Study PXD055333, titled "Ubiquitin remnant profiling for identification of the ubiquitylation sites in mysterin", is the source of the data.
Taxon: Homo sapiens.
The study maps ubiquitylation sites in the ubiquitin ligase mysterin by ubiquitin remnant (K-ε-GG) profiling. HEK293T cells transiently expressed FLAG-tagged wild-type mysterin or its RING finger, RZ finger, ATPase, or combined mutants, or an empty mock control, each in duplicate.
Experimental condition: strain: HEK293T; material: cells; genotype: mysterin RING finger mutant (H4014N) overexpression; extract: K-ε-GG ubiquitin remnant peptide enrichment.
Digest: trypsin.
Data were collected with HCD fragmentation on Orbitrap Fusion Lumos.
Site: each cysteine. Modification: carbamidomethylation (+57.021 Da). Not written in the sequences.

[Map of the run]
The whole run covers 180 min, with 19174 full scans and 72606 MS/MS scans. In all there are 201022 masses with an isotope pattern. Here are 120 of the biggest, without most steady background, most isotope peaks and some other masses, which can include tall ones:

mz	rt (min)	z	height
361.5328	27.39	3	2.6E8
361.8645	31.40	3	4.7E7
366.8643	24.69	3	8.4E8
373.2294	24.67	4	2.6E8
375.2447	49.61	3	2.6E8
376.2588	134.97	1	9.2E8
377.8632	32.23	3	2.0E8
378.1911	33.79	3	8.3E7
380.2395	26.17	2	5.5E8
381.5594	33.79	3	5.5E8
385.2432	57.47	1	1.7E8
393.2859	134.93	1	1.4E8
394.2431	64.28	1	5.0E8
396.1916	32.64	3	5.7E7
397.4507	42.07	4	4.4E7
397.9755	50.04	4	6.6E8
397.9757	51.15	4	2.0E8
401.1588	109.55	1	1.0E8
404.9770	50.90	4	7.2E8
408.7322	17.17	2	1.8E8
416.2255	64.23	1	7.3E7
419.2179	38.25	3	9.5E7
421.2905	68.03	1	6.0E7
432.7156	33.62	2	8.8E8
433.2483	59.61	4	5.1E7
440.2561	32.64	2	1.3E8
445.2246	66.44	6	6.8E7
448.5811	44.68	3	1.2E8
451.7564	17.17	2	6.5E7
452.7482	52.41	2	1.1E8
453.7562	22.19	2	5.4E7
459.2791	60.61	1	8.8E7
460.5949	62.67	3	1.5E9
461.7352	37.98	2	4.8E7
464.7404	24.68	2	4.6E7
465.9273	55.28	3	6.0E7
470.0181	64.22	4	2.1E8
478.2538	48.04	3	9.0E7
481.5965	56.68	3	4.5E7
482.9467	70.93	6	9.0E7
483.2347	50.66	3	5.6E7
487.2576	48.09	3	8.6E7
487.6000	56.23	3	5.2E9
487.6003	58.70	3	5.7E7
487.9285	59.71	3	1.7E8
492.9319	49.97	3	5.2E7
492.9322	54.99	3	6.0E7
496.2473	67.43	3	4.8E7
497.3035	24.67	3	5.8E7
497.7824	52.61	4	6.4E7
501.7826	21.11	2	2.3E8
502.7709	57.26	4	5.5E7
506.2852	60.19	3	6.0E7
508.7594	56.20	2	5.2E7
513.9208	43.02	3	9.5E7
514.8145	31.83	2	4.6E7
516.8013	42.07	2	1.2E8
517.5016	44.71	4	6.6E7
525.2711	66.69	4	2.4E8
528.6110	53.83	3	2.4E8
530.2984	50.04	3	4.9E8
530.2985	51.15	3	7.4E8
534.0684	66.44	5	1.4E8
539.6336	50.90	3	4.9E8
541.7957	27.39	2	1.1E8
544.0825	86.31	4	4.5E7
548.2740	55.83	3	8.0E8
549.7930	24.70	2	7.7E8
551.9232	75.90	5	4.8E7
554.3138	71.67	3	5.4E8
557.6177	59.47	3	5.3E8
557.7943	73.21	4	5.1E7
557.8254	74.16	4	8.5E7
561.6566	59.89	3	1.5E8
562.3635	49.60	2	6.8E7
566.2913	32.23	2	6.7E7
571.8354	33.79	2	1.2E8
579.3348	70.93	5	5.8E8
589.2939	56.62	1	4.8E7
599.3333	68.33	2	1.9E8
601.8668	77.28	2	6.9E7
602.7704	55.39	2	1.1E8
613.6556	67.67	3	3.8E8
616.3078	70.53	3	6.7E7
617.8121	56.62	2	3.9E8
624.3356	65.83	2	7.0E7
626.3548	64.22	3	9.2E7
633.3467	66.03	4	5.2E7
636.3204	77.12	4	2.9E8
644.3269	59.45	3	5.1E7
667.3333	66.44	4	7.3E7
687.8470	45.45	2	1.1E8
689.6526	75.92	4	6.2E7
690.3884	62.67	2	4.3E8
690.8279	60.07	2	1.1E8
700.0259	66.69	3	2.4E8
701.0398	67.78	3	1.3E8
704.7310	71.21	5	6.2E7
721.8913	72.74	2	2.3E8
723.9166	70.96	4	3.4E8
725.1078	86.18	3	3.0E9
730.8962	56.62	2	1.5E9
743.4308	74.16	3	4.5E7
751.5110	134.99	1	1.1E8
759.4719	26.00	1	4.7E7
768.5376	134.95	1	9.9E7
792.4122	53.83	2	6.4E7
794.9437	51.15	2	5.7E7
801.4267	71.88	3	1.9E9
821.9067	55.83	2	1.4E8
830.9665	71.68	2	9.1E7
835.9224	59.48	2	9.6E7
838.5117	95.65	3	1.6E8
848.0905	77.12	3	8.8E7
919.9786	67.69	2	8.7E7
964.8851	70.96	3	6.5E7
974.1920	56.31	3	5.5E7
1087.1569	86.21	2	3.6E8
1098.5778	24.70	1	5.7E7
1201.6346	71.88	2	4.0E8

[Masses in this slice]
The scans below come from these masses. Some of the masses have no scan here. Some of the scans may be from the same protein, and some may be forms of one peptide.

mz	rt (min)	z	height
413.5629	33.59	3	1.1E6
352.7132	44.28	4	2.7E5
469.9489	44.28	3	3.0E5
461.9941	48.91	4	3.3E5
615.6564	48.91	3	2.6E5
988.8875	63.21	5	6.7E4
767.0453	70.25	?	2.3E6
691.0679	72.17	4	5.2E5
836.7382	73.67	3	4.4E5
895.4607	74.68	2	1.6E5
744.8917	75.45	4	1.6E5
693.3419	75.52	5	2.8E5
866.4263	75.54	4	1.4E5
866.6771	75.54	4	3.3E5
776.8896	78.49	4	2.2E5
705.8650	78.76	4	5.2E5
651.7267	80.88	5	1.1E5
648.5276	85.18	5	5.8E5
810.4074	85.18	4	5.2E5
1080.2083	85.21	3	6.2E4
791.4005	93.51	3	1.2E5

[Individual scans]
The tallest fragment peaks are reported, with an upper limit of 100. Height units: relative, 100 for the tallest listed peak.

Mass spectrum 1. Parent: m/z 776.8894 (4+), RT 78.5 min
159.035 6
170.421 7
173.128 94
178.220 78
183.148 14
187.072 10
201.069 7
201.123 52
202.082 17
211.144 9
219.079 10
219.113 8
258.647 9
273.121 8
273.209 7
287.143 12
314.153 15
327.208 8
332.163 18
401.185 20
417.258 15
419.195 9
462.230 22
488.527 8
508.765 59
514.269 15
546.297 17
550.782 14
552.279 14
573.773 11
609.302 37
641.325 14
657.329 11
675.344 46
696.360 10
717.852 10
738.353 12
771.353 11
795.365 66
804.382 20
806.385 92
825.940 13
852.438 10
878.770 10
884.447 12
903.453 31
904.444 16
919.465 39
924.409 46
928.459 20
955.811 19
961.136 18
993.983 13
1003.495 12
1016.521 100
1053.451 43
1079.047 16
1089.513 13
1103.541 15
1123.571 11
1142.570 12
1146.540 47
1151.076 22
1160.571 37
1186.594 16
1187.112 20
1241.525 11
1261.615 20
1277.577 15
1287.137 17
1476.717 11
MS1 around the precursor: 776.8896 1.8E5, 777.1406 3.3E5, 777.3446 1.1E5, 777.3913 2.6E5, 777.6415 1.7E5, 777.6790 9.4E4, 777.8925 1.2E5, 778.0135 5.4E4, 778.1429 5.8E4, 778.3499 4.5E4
Assignment: SLMSISNAGSGLLSHSSTLTGSPIMEEK(gg)R - 0.99
From: Angiomotin (AMOT, Q4VCS5)
Peak labels:
y7 1016.521
a2 173.128
y5 806.385
y7 2+ 508.765
b2 201.123
y4 675.344
y6 919.465
y9 1160.571
y21 2+ 1151.076
y10 1261.615
y16-H2O 2+ 928.459
b8 804.382
b4-H2O 401.185
b3 332.163
y3 546.297
y24 2+ 1287.137
int SN 202.082
y22 2+ 1186.594
y19 2+ 1079.047
b3-H2O 314.153
b5-H2O 514.269
y2 417.258
y8 1103.541
int PI-CO 183.148
y8 2+ 552.279
y17 2+ 993.983
y9-H2O 1142.570
y4-H2O 657.329
int MS 219.079
b4 419.195
int PI 211.144
int SNA 273.121
int MS-H2O 201.069
Likely interfering peptide: AFVHWYVGEGMEEGEFSEAR (3+), giving b2 219.113, y4 462.230, y5 609.302, y7 795.365, b7 903.453, y8 924.409, y9 1053.451, b9 1089.513, b10 1146.540, b11 1277.577

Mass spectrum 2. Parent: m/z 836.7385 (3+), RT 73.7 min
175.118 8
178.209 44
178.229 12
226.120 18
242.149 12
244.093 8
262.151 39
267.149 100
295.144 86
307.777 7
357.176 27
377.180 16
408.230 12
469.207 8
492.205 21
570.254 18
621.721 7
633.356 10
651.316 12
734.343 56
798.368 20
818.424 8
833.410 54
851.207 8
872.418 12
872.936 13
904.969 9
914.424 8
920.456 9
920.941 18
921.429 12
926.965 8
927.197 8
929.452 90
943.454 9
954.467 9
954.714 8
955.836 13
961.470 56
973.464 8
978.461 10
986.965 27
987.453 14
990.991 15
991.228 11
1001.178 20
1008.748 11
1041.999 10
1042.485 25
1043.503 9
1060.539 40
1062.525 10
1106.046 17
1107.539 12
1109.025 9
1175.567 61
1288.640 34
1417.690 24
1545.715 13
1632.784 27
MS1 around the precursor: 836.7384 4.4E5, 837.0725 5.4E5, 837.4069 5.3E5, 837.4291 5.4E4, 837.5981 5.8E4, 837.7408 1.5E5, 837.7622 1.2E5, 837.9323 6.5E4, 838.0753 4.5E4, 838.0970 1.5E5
Assignment: FFLQDPQSQELDVQVK(gg)DDSR - 0.99
From: Extended synaptotagmin-1 (ESYT1, Q9BSJ8)
Peak labels:
a2 267.149
y15 2+ 929.452
b2 295.144
y9 1175.567
y7 961.470
y5 734.343
y6 833.410
y8 1060.539
y2 262.151
y10 1288.640
int LQD 357.176
y13 1632.784
y16 2+ 986.965
y17-NH3 2+ 1042.485
y11 1417.690
y4 492.205
y15-NH3 2+ 920.941
int PQSQE 570.254
int PQ 226.120
y3 377.180
int LQ 242.149
b3 408.230
y14-NH3 2+ 872.418
y18 2+ 1107.539
b5 651.316
y7-H2O 943.454
y8-NH3 1043.503
int QD 244.093
int QDPQ 469.207
y1 175.118

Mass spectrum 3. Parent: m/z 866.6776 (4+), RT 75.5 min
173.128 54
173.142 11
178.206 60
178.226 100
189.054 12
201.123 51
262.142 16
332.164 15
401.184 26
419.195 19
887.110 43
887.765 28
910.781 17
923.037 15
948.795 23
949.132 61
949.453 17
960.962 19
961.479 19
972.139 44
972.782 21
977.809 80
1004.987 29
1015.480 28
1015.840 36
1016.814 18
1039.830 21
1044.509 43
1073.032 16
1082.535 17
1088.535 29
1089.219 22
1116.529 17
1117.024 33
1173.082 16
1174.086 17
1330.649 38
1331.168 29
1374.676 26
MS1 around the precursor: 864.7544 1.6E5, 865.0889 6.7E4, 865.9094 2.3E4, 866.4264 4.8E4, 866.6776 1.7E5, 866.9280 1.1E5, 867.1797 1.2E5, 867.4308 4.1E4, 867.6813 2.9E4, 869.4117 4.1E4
Assignment: SLMSISNAGSGLLSHSSTLTGSPIMEEK(gg)RDDK with an M+1 precursor - 0.90
From: Angiomotin (AMOT, Q4VCS5)
Peak labels:
y27 3+ 977.809
y26 3+ isotope 949.132
a2 173.128
b2 201.123
y24 3+ 887.110
y29 3+ 1044.509
y19 2+ isotope 1117.024
y7-H2O 1015.480
y10 1374.676
b4-H2O 401.184
y26 3+ 948.795
b4 419.195
y16 2+ 960.962
y19 2+ 1116.529
y25 3+ 910.781
y18 2+ 1073.032
y20 2+ 1173.082
y2 262.142
b3 332.164

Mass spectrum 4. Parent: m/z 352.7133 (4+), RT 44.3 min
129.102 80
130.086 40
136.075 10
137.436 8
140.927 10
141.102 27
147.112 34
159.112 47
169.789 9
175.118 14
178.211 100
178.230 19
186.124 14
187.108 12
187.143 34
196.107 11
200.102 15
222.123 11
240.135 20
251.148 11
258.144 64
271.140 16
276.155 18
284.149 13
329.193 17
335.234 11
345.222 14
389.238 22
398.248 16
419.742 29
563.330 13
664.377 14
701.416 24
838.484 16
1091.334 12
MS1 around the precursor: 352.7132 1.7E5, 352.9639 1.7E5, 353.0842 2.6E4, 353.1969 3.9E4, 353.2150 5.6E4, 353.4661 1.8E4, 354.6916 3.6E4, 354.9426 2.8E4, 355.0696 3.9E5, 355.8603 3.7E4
Assignment: IK(gg)TLHAQIIEK - 0.99
From: Angiomotin (AMOT, Q4VCS5)
Peak labels:
y1-H2O 129.102
y2-H2O 258.144
y1-NH3 130.086
y1 147.112
y7 2+ 419.742
y6 701.416
y3 389.238
y2 276.155
y7 838.484

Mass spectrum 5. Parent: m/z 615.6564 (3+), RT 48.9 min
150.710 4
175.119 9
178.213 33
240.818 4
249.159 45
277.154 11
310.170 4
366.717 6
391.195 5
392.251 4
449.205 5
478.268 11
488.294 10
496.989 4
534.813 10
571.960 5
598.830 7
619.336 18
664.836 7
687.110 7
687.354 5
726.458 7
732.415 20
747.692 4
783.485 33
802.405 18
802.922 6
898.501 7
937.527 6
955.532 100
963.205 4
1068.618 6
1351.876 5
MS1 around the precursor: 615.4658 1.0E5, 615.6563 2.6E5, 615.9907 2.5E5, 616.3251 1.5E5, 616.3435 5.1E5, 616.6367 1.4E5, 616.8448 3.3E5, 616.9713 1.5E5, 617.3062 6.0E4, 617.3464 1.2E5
Assignment: IQK(gg)EEEEILMANKR - 0.90
From: Angiomotin (AMOT, Q4VCS5)
Peak labels:
y6 732.415
y5 619.336
y12 2+ 802.405
y4 488.294
y1 175.119
y6 2+ 366.717
y5 2+ 310.170

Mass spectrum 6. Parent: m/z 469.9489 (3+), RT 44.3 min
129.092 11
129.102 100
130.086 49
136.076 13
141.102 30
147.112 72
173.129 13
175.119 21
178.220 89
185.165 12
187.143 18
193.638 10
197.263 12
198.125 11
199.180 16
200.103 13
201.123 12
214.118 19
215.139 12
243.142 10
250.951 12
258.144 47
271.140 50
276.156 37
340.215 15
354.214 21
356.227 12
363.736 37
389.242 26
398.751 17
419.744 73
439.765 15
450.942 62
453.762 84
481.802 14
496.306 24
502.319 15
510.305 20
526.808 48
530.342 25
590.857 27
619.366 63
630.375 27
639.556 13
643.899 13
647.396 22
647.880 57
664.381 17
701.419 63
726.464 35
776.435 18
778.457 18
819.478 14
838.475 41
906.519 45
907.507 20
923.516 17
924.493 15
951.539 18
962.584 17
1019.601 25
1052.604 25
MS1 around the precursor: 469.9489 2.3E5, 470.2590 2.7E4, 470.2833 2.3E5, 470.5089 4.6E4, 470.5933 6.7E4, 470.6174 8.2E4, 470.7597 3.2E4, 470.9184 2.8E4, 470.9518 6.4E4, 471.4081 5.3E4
The same neutral mass as scan 4, in a different charge state and at about the same time. Recurring here: that scan's y1, y2, y3, y6, y7 and y7 2+.
Assignment: IK(gg)TLHAQIIEK - 0.99
From: Angiomotin (AMOT, Q4VCS5)
Peak labels:
y1-H2O 129.102
b7 2+ 453.762
y7 2+ 419.744
y1 147.112
y6 701.419
y10 2+ 647.880
y1-NH3 130.086
y9 2+ 526.808
y2-H2O 258.144
b7 906.519
y7 838.475
y2 276.156
y5 630.375
y3 389.242
b8 1019.601
y9 1052.604
b5 2+ 354.214
b8 2+ 510.305
b6 778.457
int TL-CO 187.143
y4 502.319
int AQ 200.103
int TL 215.139
b2 356.227

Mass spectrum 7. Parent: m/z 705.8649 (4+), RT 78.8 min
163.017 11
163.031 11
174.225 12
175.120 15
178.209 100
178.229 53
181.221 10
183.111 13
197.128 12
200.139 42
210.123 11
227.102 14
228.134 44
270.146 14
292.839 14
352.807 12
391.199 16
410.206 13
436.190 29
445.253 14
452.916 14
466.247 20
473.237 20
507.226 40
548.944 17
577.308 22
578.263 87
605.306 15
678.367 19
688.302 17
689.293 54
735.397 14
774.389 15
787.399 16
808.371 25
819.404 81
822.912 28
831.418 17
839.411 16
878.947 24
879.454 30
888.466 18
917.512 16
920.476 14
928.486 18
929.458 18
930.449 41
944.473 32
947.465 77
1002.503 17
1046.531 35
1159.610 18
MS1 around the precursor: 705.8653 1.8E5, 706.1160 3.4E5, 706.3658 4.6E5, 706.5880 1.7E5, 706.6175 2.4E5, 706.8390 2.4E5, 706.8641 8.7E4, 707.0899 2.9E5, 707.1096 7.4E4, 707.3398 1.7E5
Assignment: QVYVDKVEK(gg)MQQALVQLQAACEK - 0.55 / QVYVDK(gg)VEKMQQALVQLQAACEK - 0.30
The site of the modification is ambiguous.
From: Angiomotin (AMOT, Q4VCS5)
Peak labels for the leading candidate:
y5 578.263
y7 819.404
y8 947.465
y6-NH3 689.293
b2 228.134
a2 200.139
y8-NH3 930.449
y4 507.226
y9 1046.531
b8-NH3 944.473
b14-NH3 2+ 879.454
y3 436.190
b13-NH3 2+ 822.912
b14-H2O 2+ 878.947
b4-NH3 473.237
y8-H2O 929.458
y10 1159.610
b15-H2O 2+ 928.486
y6-H2O 688.302
b13 2+ 831.418
b12-NH3 2+ 787.399
b3 391.199
y7 2+ 410.206
b2-H2O 210.123

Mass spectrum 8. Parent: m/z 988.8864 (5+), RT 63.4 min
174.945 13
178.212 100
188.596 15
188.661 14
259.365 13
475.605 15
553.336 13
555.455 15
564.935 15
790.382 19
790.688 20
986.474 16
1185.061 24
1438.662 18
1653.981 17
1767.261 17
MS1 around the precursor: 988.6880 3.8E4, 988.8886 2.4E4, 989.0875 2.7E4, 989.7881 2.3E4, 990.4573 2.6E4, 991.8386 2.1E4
Assignment: no peptide assigned

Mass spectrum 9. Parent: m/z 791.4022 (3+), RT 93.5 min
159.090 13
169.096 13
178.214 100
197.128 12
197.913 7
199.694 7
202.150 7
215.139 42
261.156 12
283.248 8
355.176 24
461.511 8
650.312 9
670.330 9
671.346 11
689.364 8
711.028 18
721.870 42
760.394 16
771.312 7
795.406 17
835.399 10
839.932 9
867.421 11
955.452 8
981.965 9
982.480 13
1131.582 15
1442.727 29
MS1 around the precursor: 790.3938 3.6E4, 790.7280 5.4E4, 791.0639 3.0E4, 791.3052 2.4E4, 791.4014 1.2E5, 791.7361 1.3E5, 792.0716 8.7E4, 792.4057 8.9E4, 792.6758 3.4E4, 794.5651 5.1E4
Assignment: ELPAWVSFPDVEK(gg)AEWLNK - 0.90
From: Extended synaptotagmin-1 (ESYT1, Q9BSJ8)
Peak labels:
y11 2+ 721.870
a2 215.139
y11 1442.727
int PAW 355.176
y12 2+ 795.406
y6 760.394
y8 1131.582
immonium W 159.090
int PA 169.096
y2 261.156
y5-H2O 671.346
y5 689.364

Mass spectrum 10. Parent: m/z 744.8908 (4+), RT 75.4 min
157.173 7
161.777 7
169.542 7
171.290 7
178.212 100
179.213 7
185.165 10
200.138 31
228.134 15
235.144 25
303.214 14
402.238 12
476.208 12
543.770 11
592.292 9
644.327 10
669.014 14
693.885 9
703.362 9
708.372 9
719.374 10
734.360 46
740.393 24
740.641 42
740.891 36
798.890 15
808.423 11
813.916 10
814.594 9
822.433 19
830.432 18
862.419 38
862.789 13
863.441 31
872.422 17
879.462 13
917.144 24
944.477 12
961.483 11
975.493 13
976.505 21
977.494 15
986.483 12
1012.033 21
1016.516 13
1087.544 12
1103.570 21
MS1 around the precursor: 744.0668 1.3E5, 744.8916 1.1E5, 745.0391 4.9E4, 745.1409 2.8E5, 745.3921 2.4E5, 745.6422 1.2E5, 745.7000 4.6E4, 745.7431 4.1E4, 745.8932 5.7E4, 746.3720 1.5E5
Assignment: QVYVDKVEK(gg)MQQALVQLQAACEKR - 0.70 / QVYVDK(gg)VEKMQQALVQLQAACEKR - 0.20
The site of the modification is ambiguous.
From: Angiomotin (AMOT, Q4VCS5)
Peak labels for the leading candidate:
y6 734.360
precursor-NH3 4+ 740.641
y7 862.419
precursor-NH3 4+ isotope 740.891
a2 200.138
y22 3+ 917.144
precursor-H2O 4+ 740.393
y9 1103.570
b2 228.134
y2 303.214
y8 975.493
y21 3+ 862.789
b8-NH3 944.477
y9-NH3 2+ 543.770
y4 592.292
y12 2+ 693.885

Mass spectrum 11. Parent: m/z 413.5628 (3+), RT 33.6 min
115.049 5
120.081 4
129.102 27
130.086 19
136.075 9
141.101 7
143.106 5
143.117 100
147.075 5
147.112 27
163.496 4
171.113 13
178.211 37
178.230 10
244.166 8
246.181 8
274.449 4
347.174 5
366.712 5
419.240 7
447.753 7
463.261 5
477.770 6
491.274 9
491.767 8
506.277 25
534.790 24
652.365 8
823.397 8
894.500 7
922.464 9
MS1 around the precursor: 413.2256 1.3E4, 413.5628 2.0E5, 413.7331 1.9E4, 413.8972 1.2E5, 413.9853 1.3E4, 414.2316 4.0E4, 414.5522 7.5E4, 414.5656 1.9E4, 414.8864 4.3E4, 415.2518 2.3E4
Assignment: GLSSK(gg)DKYVK - 0.95
From: Extended synaptotagmin-1 (ESYT1, Q9BSJ8)
Peak labels:
a2 143.117
y1-H2O 129.102
y1 147.112
y8 2+ 534.790
y1-NH3 130.086
b2 171.113
immonium Y 136.075
y7 2+ 491.274
y2 246.181
y5 652.365
y6 894.500
y6 2+ 447.753

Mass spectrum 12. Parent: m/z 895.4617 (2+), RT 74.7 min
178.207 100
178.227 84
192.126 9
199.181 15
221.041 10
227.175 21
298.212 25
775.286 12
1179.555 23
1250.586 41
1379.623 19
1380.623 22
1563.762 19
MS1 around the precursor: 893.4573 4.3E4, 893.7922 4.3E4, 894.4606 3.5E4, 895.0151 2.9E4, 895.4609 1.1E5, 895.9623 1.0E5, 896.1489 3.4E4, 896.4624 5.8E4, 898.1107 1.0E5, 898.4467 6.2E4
Assignment: ILALEADMTK(gg)WEQK - 0.80 / ILALEADMTKWEQK(gg) - 0.10
The site of the modification is ambiguous.
From: Angiomotin (AMOT, Q4VCS5) (or a close relative)
Peak labels for the leading candidate:
y9 1250.586
b3 298.212
y8 1179.555
y10 isotope 1380.623
b2 227.175
y10 1379.623
y12 1563.762
a2 199.181

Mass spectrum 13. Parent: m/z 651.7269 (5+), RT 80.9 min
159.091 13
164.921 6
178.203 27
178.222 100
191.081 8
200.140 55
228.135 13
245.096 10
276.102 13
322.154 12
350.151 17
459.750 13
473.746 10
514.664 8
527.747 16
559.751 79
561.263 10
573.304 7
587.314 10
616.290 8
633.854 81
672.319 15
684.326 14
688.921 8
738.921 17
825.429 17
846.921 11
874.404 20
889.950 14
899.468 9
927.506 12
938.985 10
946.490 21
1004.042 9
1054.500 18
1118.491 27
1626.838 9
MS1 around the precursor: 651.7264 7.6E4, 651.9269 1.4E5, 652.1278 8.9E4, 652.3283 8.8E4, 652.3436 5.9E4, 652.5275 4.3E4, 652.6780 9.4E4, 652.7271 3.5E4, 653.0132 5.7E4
Assignment: NIGSNRPLSPHITIYSWSLPM(ox)AMSICHR - 0.55
From: Succinate dehydrogenase cytochrome b560 subunit, mitochondrial (SDHC, Q99643), if the peptide is right
Peak labels:
y9 2+ 559.751
a2 200.140
y9 1118.491
y7 874.404
y9-CH4SO 1054.500
y9-CH4SO 2+ 527.747
y5 672.319
immonium W 159.091
b2 228.135
int SPH 322.154
b11 2+ 587.314
y10 2+ 616.290

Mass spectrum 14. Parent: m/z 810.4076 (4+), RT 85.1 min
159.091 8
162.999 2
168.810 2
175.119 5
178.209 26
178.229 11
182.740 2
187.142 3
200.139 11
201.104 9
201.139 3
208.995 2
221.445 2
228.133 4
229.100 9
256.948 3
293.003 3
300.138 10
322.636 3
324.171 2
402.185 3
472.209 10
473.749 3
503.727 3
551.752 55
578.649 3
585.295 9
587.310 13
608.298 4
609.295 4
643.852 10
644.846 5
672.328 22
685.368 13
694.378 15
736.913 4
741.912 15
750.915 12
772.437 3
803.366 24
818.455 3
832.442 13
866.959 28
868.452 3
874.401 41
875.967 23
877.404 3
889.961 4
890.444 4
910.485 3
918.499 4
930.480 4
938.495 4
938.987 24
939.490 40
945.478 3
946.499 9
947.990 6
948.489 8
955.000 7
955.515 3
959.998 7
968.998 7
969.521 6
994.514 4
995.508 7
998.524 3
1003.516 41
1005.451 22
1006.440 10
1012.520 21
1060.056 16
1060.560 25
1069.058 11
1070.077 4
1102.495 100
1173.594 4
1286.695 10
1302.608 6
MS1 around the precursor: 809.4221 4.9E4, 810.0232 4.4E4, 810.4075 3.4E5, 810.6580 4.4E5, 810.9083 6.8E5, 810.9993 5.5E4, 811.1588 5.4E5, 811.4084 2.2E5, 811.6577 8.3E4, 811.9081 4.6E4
Assignment: NIGSNRPLSPHITIYSWSLPMAMSICHR - 0.99
From: Succinate dehydrogenase cytochrome b560 subunit, mitochondrial (SDHC, Q99643)
Peak labels:
y9 1102.495
y9 2+ 551.752
b18-H2O 2+ 1003.516
y7 874.401
b9 939.490
b16-H2O 2+ 866.959
b19-NH3 2+ 1060.560
y6 803.366
b16 2+ 875.967
y5 672.328
y8 1005.451
b18 2+ 1012.520
b19-H2O 2+ 1060.056
b13 2+ 694.378
b14-H2O 2+ 741.912
b13-H2O 2+ 685.368
b15 2+ 832.442
b11 2+ 587.310
b14 2+ 750.915
a2 200.139
b19 2+ 1069.058
int PMA 300.138
b12 2+ 643.852
y3 472.209
b12 1286.695
int PM 229.100
y4 585.295
int PM-CO 201.104
immonium W 159.091
b17 2+ 968.998
b17-H2O 2+ 959.998
y11 1302.608
y1 175.119
y10 2+ 608.298
b2 228.133
b11 1173.594
y6 2+ 402.185

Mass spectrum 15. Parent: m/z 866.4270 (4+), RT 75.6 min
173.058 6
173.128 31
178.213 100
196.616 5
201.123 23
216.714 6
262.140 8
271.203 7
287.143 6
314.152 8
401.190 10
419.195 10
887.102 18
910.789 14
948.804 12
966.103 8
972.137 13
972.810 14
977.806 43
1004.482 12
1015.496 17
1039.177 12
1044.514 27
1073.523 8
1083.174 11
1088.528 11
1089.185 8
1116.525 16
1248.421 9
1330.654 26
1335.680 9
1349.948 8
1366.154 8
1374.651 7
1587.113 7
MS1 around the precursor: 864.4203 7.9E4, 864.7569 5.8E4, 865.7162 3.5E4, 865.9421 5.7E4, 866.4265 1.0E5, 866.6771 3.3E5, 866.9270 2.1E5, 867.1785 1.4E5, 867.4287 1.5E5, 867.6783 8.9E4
Against scan 1, this peptide measures about 358.15 Da heavier. Recurring here: scan 1's b2 and b4. Moved by the same mass: scan 1's y7 to 1374.651 (y10 here).
Assignment: SLMSISNAGSGLLSHSSTLTGSPIMEEK(gg)RDDK - 0.90
From: Angiomotin (AMOT, Q4VCS5)
Peak labels:
y27 3+ 977.806
a2 173.128
y29 3+ 1044.514
b2 201.123
y24 3+ 887.102
y28 3+ 1015.496
y19 2+ 1116.525
y25 3+ 910.789
y26 3+ 948.804
y17 2+ 1004.482
b4 419.195
b4-H2O 401.190
b3-H2O 314.152
y2 262.140
y10 1374.651

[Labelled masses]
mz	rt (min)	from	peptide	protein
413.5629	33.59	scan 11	GLSSK(gg)DKYVK	ESYT1
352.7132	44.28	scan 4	IK(gg)TLHAQIIEK	AMOT
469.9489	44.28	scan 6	IK(gg)TLHAQIIEK	AMOT
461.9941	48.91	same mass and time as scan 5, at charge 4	IQK(gg)EEEEILMANKR	AMOT
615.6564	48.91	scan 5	IQK(gg)EEEEILMANKR	AMOT
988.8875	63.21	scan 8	unlabelled	-
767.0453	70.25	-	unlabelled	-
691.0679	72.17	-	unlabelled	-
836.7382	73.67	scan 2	FFLQDPQSQELDVQVK(gg)DDSR	ESYT1
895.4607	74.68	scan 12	ILALEADMTK(gg)WEQK (site uncertain)	AMOT (or a close relative)
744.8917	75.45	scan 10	QVYVDKVEK(gg)MQQALVQLQAACEKR (site uncertain)	AMOT
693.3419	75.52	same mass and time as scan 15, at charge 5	SLMSISNAGSGLLSHSSTLTGSPIMEEK(gg)RDDK	AMOT
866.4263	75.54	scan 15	SLMSISNAGSGLLSHSSTLTGSPIMEEK(gg)RDDK	AMOT
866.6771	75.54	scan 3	SLMSISNAGSGLLSHSSTLTGSPIMEEK(gg)RDDK with an M+1 precursor	AMOT
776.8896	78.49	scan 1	SLMSISNAGSGLLSHSSTLTGSPIMEEK(gg)R	AMOT
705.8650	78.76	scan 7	QVYVDKVEK(gg)MQQALVQLQAACEK (site uncertain)	AMOT
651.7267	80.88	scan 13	NIGSNRPLSPHITIYSWSLPM(ox)AMSICHR (uncertain)	SDHC, if the peptide is right
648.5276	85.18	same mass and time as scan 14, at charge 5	NIGSNRPLSPHITIYSWSLPMAMSICHR	SDHC
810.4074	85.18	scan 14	NIGSNRPLSPHITIYSWSLPMAMSICHR	SDHC
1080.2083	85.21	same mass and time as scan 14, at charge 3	NIGSNRPLSPHITIYSWSLPMAMSICHR	SDHC
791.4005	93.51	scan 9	ELPAWVSFPDVEK(gg)AEWLNK	ESYT1

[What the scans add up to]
- Scans 1, 3, 4, 5, 6, 7, 10, 12 and 15: 7 peptides of Angiomotin (AMOT, Q4VCS5). These scans cover residues 597-620, 671-684, 727-740, 748-758 and 787-818 of its 1084 residues. 1 of the peptides could also come from a close relative.
- Scans 2, 9 and 11: 3 peptides of Extended synaptotagmin-1 (ESYT1, Q9BSJ8). These scans cover residues 126-144, 340-349 and 531-550 of its 1104 residues.